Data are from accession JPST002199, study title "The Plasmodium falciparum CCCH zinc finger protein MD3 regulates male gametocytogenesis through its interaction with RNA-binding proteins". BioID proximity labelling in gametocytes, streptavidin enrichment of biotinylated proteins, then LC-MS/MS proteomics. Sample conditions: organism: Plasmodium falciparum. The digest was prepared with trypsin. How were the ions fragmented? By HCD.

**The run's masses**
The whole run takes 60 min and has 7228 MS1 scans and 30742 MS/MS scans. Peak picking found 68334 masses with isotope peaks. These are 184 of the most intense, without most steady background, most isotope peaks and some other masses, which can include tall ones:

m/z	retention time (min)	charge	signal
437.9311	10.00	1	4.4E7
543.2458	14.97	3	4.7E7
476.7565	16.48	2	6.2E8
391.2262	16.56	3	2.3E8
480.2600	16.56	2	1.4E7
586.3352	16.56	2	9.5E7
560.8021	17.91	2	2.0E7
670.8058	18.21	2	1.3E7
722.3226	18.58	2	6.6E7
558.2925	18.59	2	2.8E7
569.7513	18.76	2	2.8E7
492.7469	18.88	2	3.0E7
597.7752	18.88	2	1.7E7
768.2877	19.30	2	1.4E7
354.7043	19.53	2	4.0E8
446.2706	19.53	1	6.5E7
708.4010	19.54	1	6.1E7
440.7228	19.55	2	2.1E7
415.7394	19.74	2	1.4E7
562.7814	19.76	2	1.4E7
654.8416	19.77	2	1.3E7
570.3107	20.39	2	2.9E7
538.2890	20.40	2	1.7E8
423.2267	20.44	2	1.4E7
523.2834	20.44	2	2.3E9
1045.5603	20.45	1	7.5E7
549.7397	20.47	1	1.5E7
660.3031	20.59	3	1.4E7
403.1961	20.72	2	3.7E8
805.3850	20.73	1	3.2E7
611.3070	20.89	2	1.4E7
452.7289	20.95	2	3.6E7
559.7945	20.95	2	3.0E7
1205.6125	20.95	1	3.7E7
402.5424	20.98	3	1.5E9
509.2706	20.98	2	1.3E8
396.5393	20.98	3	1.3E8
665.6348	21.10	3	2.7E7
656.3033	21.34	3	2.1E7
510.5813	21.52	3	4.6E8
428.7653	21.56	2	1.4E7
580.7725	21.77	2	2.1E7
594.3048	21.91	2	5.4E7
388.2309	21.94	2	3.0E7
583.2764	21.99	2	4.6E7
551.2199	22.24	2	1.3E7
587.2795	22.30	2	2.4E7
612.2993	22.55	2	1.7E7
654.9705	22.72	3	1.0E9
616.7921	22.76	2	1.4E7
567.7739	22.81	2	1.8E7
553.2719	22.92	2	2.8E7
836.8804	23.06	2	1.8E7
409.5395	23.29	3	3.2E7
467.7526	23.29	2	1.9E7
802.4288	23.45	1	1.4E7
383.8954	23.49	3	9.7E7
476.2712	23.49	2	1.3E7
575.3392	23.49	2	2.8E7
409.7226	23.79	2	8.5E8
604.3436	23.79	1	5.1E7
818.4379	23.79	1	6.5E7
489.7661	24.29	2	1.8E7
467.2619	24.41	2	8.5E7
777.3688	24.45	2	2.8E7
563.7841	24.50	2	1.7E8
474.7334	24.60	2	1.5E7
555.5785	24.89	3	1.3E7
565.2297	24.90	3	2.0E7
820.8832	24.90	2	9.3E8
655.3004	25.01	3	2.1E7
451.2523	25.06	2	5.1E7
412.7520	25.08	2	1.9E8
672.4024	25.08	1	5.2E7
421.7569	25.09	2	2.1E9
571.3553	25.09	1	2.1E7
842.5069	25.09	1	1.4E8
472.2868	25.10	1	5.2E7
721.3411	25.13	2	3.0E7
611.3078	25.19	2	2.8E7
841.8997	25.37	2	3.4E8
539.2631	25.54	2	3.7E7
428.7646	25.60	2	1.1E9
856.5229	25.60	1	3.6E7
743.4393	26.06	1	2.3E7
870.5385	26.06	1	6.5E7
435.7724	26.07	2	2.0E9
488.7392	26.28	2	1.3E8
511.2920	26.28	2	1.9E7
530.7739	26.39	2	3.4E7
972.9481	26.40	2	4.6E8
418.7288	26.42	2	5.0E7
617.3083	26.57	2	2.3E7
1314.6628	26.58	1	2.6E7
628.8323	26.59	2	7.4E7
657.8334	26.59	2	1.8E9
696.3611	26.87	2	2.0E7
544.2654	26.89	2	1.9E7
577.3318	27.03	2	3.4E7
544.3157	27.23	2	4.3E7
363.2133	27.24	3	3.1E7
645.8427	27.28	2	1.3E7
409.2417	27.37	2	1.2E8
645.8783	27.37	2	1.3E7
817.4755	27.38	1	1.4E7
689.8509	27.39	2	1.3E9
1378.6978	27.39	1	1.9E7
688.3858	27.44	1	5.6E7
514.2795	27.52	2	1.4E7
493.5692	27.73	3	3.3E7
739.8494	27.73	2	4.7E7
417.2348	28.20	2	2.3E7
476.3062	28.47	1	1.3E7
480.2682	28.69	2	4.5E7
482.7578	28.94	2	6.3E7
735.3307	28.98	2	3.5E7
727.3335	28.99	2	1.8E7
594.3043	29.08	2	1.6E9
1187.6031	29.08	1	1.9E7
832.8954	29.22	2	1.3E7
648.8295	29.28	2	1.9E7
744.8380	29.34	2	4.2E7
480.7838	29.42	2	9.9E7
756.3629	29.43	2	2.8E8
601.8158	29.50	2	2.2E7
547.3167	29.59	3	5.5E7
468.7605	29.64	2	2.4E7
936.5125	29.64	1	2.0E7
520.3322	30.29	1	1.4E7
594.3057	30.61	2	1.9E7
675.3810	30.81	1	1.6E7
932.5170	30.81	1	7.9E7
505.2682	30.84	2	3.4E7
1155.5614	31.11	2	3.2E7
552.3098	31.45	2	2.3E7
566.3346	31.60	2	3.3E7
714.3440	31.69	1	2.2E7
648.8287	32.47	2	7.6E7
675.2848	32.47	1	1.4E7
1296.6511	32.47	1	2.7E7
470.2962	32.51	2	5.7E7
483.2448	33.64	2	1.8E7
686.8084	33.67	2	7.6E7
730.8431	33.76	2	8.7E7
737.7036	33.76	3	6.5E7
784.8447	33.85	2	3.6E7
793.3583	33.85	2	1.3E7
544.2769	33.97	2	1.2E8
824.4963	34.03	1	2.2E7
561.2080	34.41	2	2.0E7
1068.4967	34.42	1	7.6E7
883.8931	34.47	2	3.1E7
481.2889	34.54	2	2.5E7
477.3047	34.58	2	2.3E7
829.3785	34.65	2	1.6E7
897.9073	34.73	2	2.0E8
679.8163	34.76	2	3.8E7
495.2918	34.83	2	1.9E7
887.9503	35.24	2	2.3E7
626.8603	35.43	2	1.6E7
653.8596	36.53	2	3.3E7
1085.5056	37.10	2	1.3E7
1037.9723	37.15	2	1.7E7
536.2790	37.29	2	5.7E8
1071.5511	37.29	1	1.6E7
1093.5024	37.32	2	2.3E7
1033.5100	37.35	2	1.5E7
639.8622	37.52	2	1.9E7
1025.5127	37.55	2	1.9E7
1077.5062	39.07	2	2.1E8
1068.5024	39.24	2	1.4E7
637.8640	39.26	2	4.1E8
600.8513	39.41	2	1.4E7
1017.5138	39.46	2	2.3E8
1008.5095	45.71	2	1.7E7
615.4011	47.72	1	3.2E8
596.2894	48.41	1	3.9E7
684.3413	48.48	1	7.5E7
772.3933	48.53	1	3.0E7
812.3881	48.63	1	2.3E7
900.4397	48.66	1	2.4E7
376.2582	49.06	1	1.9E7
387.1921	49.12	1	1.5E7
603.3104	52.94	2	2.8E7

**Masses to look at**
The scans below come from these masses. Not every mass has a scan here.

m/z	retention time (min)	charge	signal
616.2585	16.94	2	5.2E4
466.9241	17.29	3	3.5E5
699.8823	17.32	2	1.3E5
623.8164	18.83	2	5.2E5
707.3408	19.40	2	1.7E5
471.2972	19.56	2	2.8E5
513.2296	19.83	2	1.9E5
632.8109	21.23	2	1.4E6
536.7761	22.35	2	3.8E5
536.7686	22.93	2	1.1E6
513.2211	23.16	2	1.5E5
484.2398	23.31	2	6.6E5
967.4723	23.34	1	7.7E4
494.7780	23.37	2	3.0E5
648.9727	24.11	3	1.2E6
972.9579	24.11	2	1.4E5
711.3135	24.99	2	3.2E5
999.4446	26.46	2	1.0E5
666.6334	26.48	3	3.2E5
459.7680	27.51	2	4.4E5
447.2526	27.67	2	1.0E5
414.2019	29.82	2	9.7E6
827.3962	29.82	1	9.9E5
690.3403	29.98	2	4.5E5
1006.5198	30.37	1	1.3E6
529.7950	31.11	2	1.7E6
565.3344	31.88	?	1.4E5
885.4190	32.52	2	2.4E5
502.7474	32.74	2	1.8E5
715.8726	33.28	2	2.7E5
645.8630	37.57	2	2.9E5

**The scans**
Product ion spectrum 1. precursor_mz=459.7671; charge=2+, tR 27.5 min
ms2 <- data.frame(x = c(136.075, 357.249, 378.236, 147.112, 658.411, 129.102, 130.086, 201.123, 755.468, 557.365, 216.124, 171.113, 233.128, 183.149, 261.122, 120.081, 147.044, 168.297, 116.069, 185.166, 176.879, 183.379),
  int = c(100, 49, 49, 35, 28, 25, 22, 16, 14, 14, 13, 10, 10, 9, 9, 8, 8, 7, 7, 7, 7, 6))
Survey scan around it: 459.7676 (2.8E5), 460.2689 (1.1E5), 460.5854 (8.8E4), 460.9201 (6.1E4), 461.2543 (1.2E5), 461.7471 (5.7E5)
ID: YPTSIPIK (prob. 0.99)
Fragment matches:
- y1-H2O, 129.102
- y1-NH3, 130.086
- Imm-Y, 136.075
- y1, 147.112
- SI internal, 201.123
- a2, 233.128
- b2, 261.122
- y3, 357.249
- y7++, 378.236
- y5, 557.365
- y6, 658.411
- y7, 755.468

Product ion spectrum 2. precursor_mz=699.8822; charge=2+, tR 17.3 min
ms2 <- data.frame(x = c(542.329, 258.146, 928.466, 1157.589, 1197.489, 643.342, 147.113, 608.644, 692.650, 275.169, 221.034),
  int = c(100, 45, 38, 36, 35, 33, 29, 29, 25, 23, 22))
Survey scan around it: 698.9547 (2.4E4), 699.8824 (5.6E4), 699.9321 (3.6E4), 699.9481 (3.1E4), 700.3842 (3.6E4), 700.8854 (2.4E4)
ID: IKTQGDVDPAVQK (prob. 0.99)
Fragment matches:
- y1, 147.113
- y2-NH3, 258.146
- y2, 275.169
- y5, 542.329
- b6, 643.342
- y9, 928.466
- y11, 1157.589

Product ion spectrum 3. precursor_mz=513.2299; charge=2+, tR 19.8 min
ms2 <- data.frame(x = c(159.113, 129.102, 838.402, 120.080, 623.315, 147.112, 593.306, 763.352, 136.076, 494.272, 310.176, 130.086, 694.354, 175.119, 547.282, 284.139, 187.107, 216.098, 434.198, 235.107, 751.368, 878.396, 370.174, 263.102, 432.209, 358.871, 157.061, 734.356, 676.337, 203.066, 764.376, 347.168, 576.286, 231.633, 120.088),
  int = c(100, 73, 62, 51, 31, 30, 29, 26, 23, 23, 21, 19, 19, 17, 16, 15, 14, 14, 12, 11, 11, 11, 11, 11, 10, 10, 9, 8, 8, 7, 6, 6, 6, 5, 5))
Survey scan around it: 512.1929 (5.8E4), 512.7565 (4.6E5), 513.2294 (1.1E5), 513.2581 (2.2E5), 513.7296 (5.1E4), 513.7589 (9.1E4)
ID: FDSELSGDR (prob. 0.99)
Fragment matches:
- Imm-F, 120.080
- y1, 175.119
- a2, 235.107
- b2, 263.102
- y3, 347.168
- y4, 434.198
- y5, 547.282
- y7, 763.352
Further peaks fit a co-eluting peptide: SVSQEFATR (2+), giving b2 187.107, y4 494.272, y5 623.315, y6 751.368, y7 838.402

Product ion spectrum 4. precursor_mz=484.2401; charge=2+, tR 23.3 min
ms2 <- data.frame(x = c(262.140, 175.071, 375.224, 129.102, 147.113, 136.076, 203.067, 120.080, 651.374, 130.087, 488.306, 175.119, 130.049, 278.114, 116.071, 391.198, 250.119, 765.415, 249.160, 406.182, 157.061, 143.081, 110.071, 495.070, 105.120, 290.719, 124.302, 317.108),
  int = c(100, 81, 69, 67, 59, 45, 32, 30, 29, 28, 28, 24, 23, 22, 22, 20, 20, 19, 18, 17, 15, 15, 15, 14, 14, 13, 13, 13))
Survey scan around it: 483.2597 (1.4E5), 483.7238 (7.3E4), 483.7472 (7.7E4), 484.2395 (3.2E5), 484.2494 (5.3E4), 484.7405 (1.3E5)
ID: DSNYLIDK (prob. 0.99)
Fragment matches:
- y1-H2O, 129.102
- y1-NH3, 130.087
- Imm-Y, 136.076
- y1, 147.113
- a2, 175.071
- b2, 203.067
- NY-CO internal, 250.119
- y2, 262.140
- NY internal, 278.114
- b3, 317.108
- y3, 375.224
- NYL internal, 391.198
- y4, 488.306
- y5, 651.374
- y6, 765.415

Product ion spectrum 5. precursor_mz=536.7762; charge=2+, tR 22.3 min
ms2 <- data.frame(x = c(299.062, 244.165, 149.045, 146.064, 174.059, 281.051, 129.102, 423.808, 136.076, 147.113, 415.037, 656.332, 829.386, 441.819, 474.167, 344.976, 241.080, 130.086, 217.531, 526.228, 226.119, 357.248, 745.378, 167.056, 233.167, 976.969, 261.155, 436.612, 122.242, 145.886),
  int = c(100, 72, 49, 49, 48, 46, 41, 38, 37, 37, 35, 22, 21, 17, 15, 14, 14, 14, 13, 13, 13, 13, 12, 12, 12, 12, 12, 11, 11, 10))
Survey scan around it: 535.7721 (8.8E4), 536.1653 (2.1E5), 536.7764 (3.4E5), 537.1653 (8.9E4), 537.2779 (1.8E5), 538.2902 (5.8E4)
ID: [Acetyl]-MDNANKLPK (prob. 0.99)
Fragment matches:
- y1-H2O, 129.102
- y1-NH3, 130.086
- a1, 146.064
- y1, 147.113
- b1, 174.059
- y2, 244.165
- y3, 357.248
- b4, 474.167
- b7, 829.386

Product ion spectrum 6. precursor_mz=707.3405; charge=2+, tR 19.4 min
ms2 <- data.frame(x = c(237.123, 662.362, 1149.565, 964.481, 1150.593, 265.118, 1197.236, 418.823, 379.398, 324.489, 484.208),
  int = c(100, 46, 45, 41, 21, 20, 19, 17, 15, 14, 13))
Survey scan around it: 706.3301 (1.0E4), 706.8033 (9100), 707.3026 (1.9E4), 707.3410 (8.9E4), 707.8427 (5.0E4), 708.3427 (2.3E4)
ID: TYGQSTNPQVYR (prob. 0.90)
Fragment matches:
- a2, 237.123
- b2, 265.118
- y5, 662.362
- y8, 964.481
- y10, 1149.565

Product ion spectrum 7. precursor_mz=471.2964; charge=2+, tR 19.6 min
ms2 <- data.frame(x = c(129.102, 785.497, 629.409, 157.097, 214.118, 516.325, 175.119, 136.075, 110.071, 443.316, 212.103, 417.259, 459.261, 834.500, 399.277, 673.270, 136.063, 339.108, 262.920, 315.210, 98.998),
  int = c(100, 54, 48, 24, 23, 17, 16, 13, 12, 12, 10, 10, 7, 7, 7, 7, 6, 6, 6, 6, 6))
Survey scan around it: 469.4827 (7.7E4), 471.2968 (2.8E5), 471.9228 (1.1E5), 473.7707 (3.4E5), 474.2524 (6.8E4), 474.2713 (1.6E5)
ID: GVGVLVNKR (prob. 0.99)
Fragment matches:
- a2, 129.102
- b2, 157.097
- y1, 175.119
- b3, 214.118
- y5++, 315.210
- y3, 417.259
- y4, 516.325
- y5, 629.409
- y7, 785.497

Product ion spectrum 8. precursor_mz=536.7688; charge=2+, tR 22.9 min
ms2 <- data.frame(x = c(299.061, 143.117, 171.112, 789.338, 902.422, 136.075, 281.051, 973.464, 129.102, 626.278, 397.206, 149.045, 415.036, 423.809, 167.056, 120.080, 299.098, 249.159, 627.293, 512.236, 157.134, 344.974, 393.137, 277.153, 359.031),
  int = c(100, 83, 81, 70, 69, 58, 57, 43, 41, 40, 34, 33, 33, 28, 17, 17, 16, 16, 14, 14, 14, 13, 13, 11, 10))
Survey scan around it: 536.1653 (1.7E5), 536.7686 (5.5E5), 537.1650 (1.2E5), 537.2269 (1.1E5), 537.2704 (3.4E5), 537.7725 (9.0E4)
ID: VALYNDSYK (prob. 0.99)
Fragment matches:
- y1-H2O, 129.102
- Imm-Y, 136.075
- a2, 143.117
- b2, 171.112
- LY-CO internal, 249.159
- LY internal, 277.153
- YND internal, 393.137
- y3, 397.206
- y4, 512.236
- y5, 626.278
- y6, 789.338
- y7, 902.422
- y8, 973.464

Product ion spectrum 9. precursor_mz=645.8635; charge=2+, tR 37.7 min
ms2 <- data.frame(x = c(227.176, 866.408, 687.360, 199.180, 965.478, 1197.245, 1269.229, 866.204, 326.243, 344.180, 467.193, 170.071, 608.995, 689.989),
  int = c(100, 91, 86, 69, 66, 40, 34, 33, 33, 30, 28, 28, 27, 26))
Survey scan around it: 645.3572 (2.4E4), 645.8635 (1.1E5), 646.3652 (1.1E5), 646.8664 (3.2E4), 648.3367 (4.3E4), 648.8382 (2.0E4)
ID: LLVHQRMHTR (prob. 0.60)
Fragment matches:
- a2, 199.180
- b2, 227.176
- b3, 326.243
- y7, 965.478

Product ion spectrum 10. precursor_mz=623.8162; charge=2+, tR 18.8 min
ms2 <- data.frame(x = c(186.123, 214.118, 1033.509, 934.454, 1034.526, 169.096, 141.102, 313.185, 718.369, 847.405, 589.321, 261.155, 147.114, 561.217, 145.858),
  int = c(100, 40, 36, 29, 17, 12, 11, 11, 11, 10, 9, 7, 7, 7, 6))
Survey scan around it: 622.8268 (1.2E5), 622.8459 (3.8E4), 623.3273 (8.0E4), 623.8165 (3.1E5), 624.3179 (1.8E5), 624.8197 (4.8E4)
ID: NVVSEEQSINK (prob. 0.99)
Fragment matches:
- y1, 147.114
- a2, 186.123
- b2, 214.118
- y2, 261.155
- b3, 313.185
- y5, 589.321
- y6, 718.369
- y7, 847.405
- y8, 934.454
- y9, 1033.509

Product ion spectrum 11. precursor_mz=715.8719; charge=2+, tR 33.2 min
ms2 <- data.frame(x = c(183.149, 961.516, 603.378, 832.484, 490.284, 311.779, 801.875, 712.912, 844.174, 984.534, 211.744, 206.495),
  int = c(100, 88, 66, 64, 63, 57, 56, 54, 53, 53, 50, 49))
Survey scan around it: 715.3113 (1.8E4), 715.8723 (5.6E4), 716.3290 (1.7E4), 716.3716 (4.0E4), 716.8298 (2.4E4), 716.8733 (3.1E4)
ID: DGSPLETQITELK (prob. 0.90)
Fragment matches:
- y4, 490.284
- y5, 603.378
- y7, 832.484
- y8, 961.516

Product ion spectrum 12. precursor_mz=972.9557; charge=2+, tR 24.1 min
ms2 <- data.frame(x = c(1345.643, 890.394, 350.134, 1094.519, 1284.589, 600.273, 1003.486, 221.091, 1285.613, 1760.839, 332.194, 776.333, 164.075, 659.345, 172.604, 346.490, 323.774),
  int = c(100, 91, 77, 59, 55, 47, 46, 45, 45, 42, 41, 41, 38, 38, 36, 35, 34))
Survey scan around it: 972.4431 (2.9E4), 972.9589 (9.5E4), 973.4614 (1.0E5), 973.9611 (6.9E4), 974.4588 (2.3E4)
ID: YGEIHDNLLNSNDQGQK (prob. 0.90)
Fragment matches:
- b2, 221.091
- y3, 332.194
- b3, 350.134
- b5, 600.273
- y8, 890.394
- y9, 1003.486
- y12, 1345.643

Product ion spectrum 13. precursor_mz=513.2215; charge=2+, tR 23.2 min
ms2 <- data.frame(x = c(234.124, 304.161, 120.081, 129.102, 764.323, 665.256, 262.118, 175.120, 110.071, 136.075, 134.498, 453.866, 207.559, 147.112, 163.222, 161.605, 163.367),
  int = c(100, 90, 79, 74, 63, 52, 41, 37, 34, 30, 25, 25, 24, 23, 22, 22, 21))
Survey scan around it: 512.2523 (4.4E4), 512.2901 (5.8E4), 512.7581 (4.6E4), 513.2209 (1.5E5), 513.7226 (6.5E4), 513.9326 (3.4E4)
ID: NFVMDDER (prob. 0.98)
Fragment matches:
- Imm-F, 120.081
- y1, 175.120
- a2, 234.124
- b2, 262.118
- y2, 304.161
- y5, 665.256
- y6, 764.323

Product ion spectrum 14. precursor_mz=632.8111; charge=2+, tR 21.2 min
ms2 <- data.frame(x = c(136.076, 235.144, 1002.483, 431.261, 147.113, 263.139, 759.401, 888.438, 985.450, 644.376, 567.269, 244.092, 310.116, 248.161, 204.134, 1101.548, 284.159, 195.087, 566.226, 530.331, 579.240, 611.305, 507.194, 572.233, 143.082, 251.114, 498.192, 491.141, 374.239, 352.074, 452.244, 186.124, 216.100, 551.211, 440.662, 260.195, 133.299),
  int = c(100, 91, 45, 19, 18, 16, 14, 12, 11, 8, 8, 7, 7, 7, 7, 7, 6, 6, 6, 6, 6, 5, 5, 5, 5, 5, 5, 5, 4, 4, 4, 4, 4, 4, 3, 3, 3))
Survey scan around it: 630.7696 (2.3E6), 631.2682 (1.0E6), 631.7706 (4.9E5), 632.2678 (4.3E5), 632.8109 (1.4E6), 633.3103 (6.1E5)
ID: YVNEDNVGNLK (prob. 0.99)
Fragment matches:
- Imm-Y, 136.076
- y1, 147.113
- NE-CO internal, 216.100
- a2, 235.144
- NE internal, 244.092
- y2, 260.195
- b2, 263.139
- y3, 374.239
- y4, 431.261
- y5, 530.331
- y6, 644.376
- y7, 759.401
- y8, 888.438
- y9-NH3, 985.450
- y9, 1002.483
- y10, 1101.548

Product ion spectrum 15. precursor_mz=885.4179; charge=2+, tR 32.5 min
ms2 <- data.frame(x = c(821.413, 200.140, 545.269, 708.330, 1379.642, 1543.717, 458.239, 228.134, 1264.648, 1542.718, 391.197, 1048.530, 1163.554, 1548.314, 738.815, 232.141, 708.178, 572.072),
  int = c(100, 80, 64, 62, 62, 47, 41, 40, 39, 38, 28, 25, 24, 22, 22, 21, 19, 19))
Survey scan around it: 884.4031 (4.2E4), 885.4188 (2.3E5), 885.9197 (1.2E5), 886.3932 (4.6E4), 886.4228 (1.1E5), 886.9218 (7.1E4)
ID: NLYDTDNIIYSPEGR (prob. 0.99)
Fragment matches:
- a2, 200.140
- b2, 228.134
- y2, 232.141
- b3, 391.197
- y4, 458.239
- y5, 545.269
- y6, 708.330
- y7, 821.413
- y9, 1048.530
- y10, 1163.554
- y12, 1379.642
- y13, 1542.718
- y13 isotope, 1543.717

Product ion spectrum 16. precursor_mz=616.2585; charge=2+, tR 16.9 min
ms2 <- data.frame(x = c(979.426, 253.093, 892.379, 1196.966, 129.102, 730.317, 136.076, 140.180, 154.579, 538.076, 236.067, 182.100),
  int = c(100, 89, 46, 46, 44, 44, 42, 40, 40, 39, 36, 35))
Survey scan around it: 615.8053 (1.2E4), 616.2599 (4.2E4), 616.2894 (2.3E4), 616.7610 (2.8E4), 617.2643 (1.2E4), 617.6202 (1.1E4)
ID: DHSYYNYNR (prob. 0.90)
Fragment matches:
- Imm-Y, 136.076
- b2, 253.093
- y6, 892.379
- y7, 979.426

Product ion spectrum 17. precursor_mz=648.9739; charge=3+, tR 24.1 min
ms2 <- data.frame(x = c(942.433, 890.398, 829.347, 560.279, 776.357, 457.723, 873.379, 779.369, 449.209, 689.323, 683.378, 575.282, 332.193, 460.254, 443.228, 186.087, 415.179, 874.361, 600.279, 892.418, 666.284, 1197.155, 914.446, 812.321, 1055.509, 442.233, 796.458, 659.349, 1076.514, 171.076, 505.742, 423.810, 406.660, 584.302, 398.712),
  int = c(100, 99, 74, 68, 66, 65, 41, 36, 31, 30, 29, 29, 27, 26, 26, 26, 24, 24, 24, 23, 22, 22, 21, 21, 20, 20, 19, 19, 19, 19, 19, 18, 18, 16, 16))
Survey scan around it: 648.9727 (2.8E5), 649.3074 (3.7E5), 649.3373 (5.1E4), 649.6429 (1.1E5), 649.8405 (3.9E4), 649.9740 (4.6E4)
Same neutral mass as scan 12, at another charge and at about the same time. The peaks in common include that scan's b5, y3 and y8.
ID: YGEIHDNLLNSNDQGQK (prob. 0.99)
Fragment matches:
- QG internal, 186.087
- y3, 332.193
- b7-NH3++, 406.660
- b7++, 415.179
- y4-NH3, 443.228
- y4, 460.254
- y5, 575.282
- b5, 600.279
- y6, 689.323
- y7, 776.357
- b7-NH3, 812.321
- b7, 829.347
- y8-NH3, 873.379
- y8, 890.398
- b8, 942.433
- b9, 1055.509

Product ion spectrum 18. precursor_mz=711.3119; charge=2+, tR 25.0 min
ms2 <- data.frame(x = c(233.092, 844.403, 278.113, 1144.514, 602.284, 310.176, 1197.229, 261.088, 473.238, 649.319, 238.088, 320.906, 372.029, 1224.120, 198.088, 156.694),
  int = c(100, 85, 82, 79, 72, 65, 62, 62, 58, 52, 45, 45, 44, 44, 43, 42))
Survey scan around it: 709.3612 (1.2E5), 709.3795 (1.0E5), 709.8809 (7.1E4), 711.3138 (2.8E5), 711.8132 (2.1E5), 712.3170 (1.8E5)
ID: YNNGELEEYYK (prob. 0.99)
Fragment matches:
- b2-NH3, 261.088
- b2, 278.113
- y2, 310.176
- y3, 473.238
- y4, 602.284
- y6, 844.403
- y9, 1144.514

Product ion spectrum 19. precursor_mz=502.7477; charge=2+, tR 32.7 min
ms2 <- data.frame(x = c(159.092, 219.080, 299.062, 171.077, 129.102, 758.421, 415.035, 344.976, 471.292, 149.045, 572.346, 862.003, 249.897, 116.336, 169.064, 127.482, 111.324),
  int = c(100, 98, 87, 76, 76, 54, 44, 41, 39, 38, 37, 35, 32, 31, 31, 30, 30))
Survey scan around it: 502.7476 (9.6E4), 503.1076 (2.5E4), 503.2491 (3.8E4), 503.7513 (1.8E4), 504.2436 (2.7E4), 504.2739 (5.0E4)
ID: DMWTNPLK (prob. 0.90)
Fragment matches:
- y1-H2O, 129.102
- Imm-W, 159.092
- a2, 219.080
- y4, 471.292
- y5, 572.346
- y6, 758.421

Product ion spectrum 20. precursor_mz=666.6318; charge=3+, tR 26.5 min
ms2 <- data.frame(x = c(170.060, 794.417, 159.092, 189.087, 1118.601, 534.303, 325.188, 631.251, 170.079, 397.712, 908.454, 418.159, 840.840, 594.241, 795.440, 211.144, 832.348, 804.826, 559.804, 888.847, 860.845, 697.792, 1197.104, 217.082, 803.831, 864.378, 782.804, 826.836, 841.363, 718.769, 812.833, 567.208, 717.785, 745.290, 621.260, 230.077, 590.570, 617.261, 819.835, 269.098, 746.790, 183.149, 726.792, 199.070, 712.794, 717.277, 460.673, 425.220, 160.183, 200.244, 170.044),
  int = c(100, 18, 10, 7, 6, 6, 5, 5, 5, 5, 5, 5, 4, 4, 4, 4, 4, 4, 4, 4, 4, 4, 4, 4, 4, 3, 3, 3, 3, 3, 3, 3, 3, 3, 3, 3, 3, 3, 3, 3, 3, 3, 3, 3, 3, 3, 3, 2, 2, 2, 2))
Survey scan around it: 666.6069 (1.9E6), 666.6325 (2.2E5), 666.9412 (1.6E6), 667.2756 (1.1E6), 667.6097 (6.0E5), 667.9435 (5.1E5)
ID: DTSTNDMDPLNPYGSSKR (prob. 0.90)
Fragment matches:
- a2, 189.087
- b2-H2O, 199.070
- b2, 217.082
- y7++, 397.712
- y5, 534.303
- y10++, 559.804
- y7, 794.417
- y8, 908.454
- y10, 1118.601

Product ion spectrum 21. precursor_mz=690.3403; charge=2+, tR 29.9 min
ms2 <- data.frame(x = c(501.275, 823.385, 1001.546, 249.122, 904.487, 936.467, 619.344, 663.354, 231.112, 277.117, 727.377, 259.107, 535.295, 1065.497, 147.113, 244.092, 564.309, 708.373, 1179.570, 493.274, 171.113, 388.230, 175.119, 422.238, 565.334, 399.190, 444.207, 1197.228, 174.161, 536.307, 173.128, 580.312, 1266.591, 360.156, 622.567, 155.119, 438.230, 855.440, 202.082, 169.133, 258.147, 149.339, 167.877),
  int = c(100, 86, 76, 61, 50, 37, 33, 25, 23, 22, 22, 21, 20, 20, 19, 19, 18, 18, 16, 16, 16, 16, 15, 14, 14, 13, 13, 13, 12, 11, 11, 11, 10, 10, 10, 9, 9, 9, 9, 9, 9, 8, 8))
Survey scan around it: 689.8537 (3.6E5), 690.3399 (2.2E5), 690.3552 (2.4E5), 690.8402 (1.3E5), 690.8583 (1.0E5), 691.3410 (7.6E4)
ID: LSNELC[Carbamidomethyl]QFNVR (prob. 0.99)
Fragment matches:
- a2, 173.128
- y1, 175.119
- y3, 388.230
- b4, 444.207
- y4, 535.295
- y5, 663.354
- y6, 823.385
- y7, 936.467
- y8, 1065.497
- y9, 1179.570
- y10, 1266.591

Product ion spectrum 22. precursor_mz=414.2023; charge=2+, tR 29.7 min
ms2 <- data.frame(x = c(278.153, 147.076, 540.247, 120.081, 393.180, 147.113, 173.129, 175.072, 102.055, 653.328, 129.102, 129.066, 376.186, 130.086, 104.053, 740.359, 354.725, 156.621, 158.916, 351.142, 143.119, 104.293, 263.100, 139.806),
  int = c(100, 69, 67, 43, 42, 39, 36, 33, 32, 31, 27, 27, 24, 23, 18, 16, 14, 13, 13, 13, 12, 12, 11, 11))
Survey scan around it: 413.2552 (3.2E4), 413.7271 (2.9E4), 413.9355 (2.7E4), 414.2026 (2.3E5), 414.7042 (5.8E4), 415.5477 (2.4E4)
ID: SSIFDMK (prob. 0.99)
Fragment matches:
- Imm-M, 104.053
- Imm-F, 120.081
- y1-H2O, 129.102
- y1-NH3, 130.086
- a2, 147.076
- y1, 147.113
- b2, 175.072
- FD internal, 263.100
- y2, 278.153
- IFD internal, 376.186
- y3, 393.180
- y4, 540.247
- y5, 653.328
- y6, 740.359

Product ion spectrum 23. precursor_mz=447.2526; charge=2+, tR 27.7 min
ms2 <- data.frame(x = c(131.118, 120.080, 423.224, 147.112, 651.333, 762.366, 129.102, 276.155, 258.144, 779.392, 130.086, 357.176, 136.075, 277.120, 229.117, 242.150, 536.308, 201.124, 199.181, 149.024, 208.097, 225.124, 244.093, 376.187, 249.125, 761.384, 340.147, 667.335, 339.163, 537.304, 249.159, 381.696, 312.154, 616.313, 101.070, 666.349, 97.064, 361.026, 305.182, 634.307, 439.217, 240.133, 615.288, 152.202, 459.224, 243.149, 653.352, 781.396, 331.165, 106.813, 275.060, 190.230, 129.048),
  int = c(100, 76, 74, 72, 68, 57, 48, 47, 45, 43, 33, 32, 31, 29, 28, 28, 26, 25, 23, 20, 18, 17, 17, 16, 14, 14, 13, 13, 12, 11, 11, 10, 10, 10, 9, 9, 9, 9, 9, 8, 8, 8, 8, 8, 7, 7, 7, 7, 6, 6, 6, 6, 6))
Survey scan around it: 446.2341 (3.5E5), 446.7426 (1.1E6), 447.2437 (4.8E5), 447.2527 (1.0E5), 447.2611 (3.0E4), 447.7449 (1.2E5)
ID: unknown

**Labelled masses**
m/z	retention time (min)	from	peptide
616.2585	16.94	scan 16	DHSYYNYNR
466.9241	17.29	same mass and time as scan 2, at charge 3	IKTQGDVDPAVQK
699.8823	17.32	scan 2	IKTQGDVDPAVQK
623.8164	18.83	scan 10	NVVSEEQSINK
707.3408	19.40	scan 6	TYGQSTNPQVYR
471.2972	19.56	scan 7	GVGVLVNKR
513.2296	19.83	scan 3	FDSELSGDR
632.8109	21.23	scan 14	YVNEDNVGNLK
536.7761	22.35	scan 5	[Acetyl]-MDNANKLPK
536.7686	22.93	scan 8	VALYNDSYK
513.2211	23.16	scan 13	NFVMDDER
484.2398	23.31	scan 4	DSNYLIDK
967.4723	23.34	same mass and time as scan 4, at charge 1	DSNYLIDK
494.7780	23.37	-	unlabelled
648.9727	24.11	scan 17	YGEIHDNLLNSNDQGQK
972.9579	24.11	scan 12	YGEIHDNLLNSNDQGQK
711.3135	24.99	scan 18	YNNGELEEYYK
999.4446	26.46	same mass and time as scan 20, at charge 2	DTSTNDMDPLNPYGSSKR
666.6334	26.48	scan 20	DTSTNDMDPLNPYGSSKR
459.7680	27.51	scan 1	YPTSIPIK
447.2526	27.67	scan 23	unlabelled
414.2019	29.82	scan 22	SSIFDMK
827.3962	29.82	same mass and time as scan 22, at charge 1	SSIFDMK
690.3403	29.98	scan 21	LSNELC[Carbamidomethyl]QFNVR
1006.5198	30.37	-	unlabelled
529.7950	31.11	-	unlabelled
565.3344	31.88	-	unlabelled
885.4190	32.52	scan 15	NLYDTDNIIYSPEGR
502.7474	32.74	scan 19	DMWTNPLK
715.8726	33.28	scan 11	DGSPLETQITELK
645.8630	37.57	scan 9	LLVHQRMHTR (uncertain)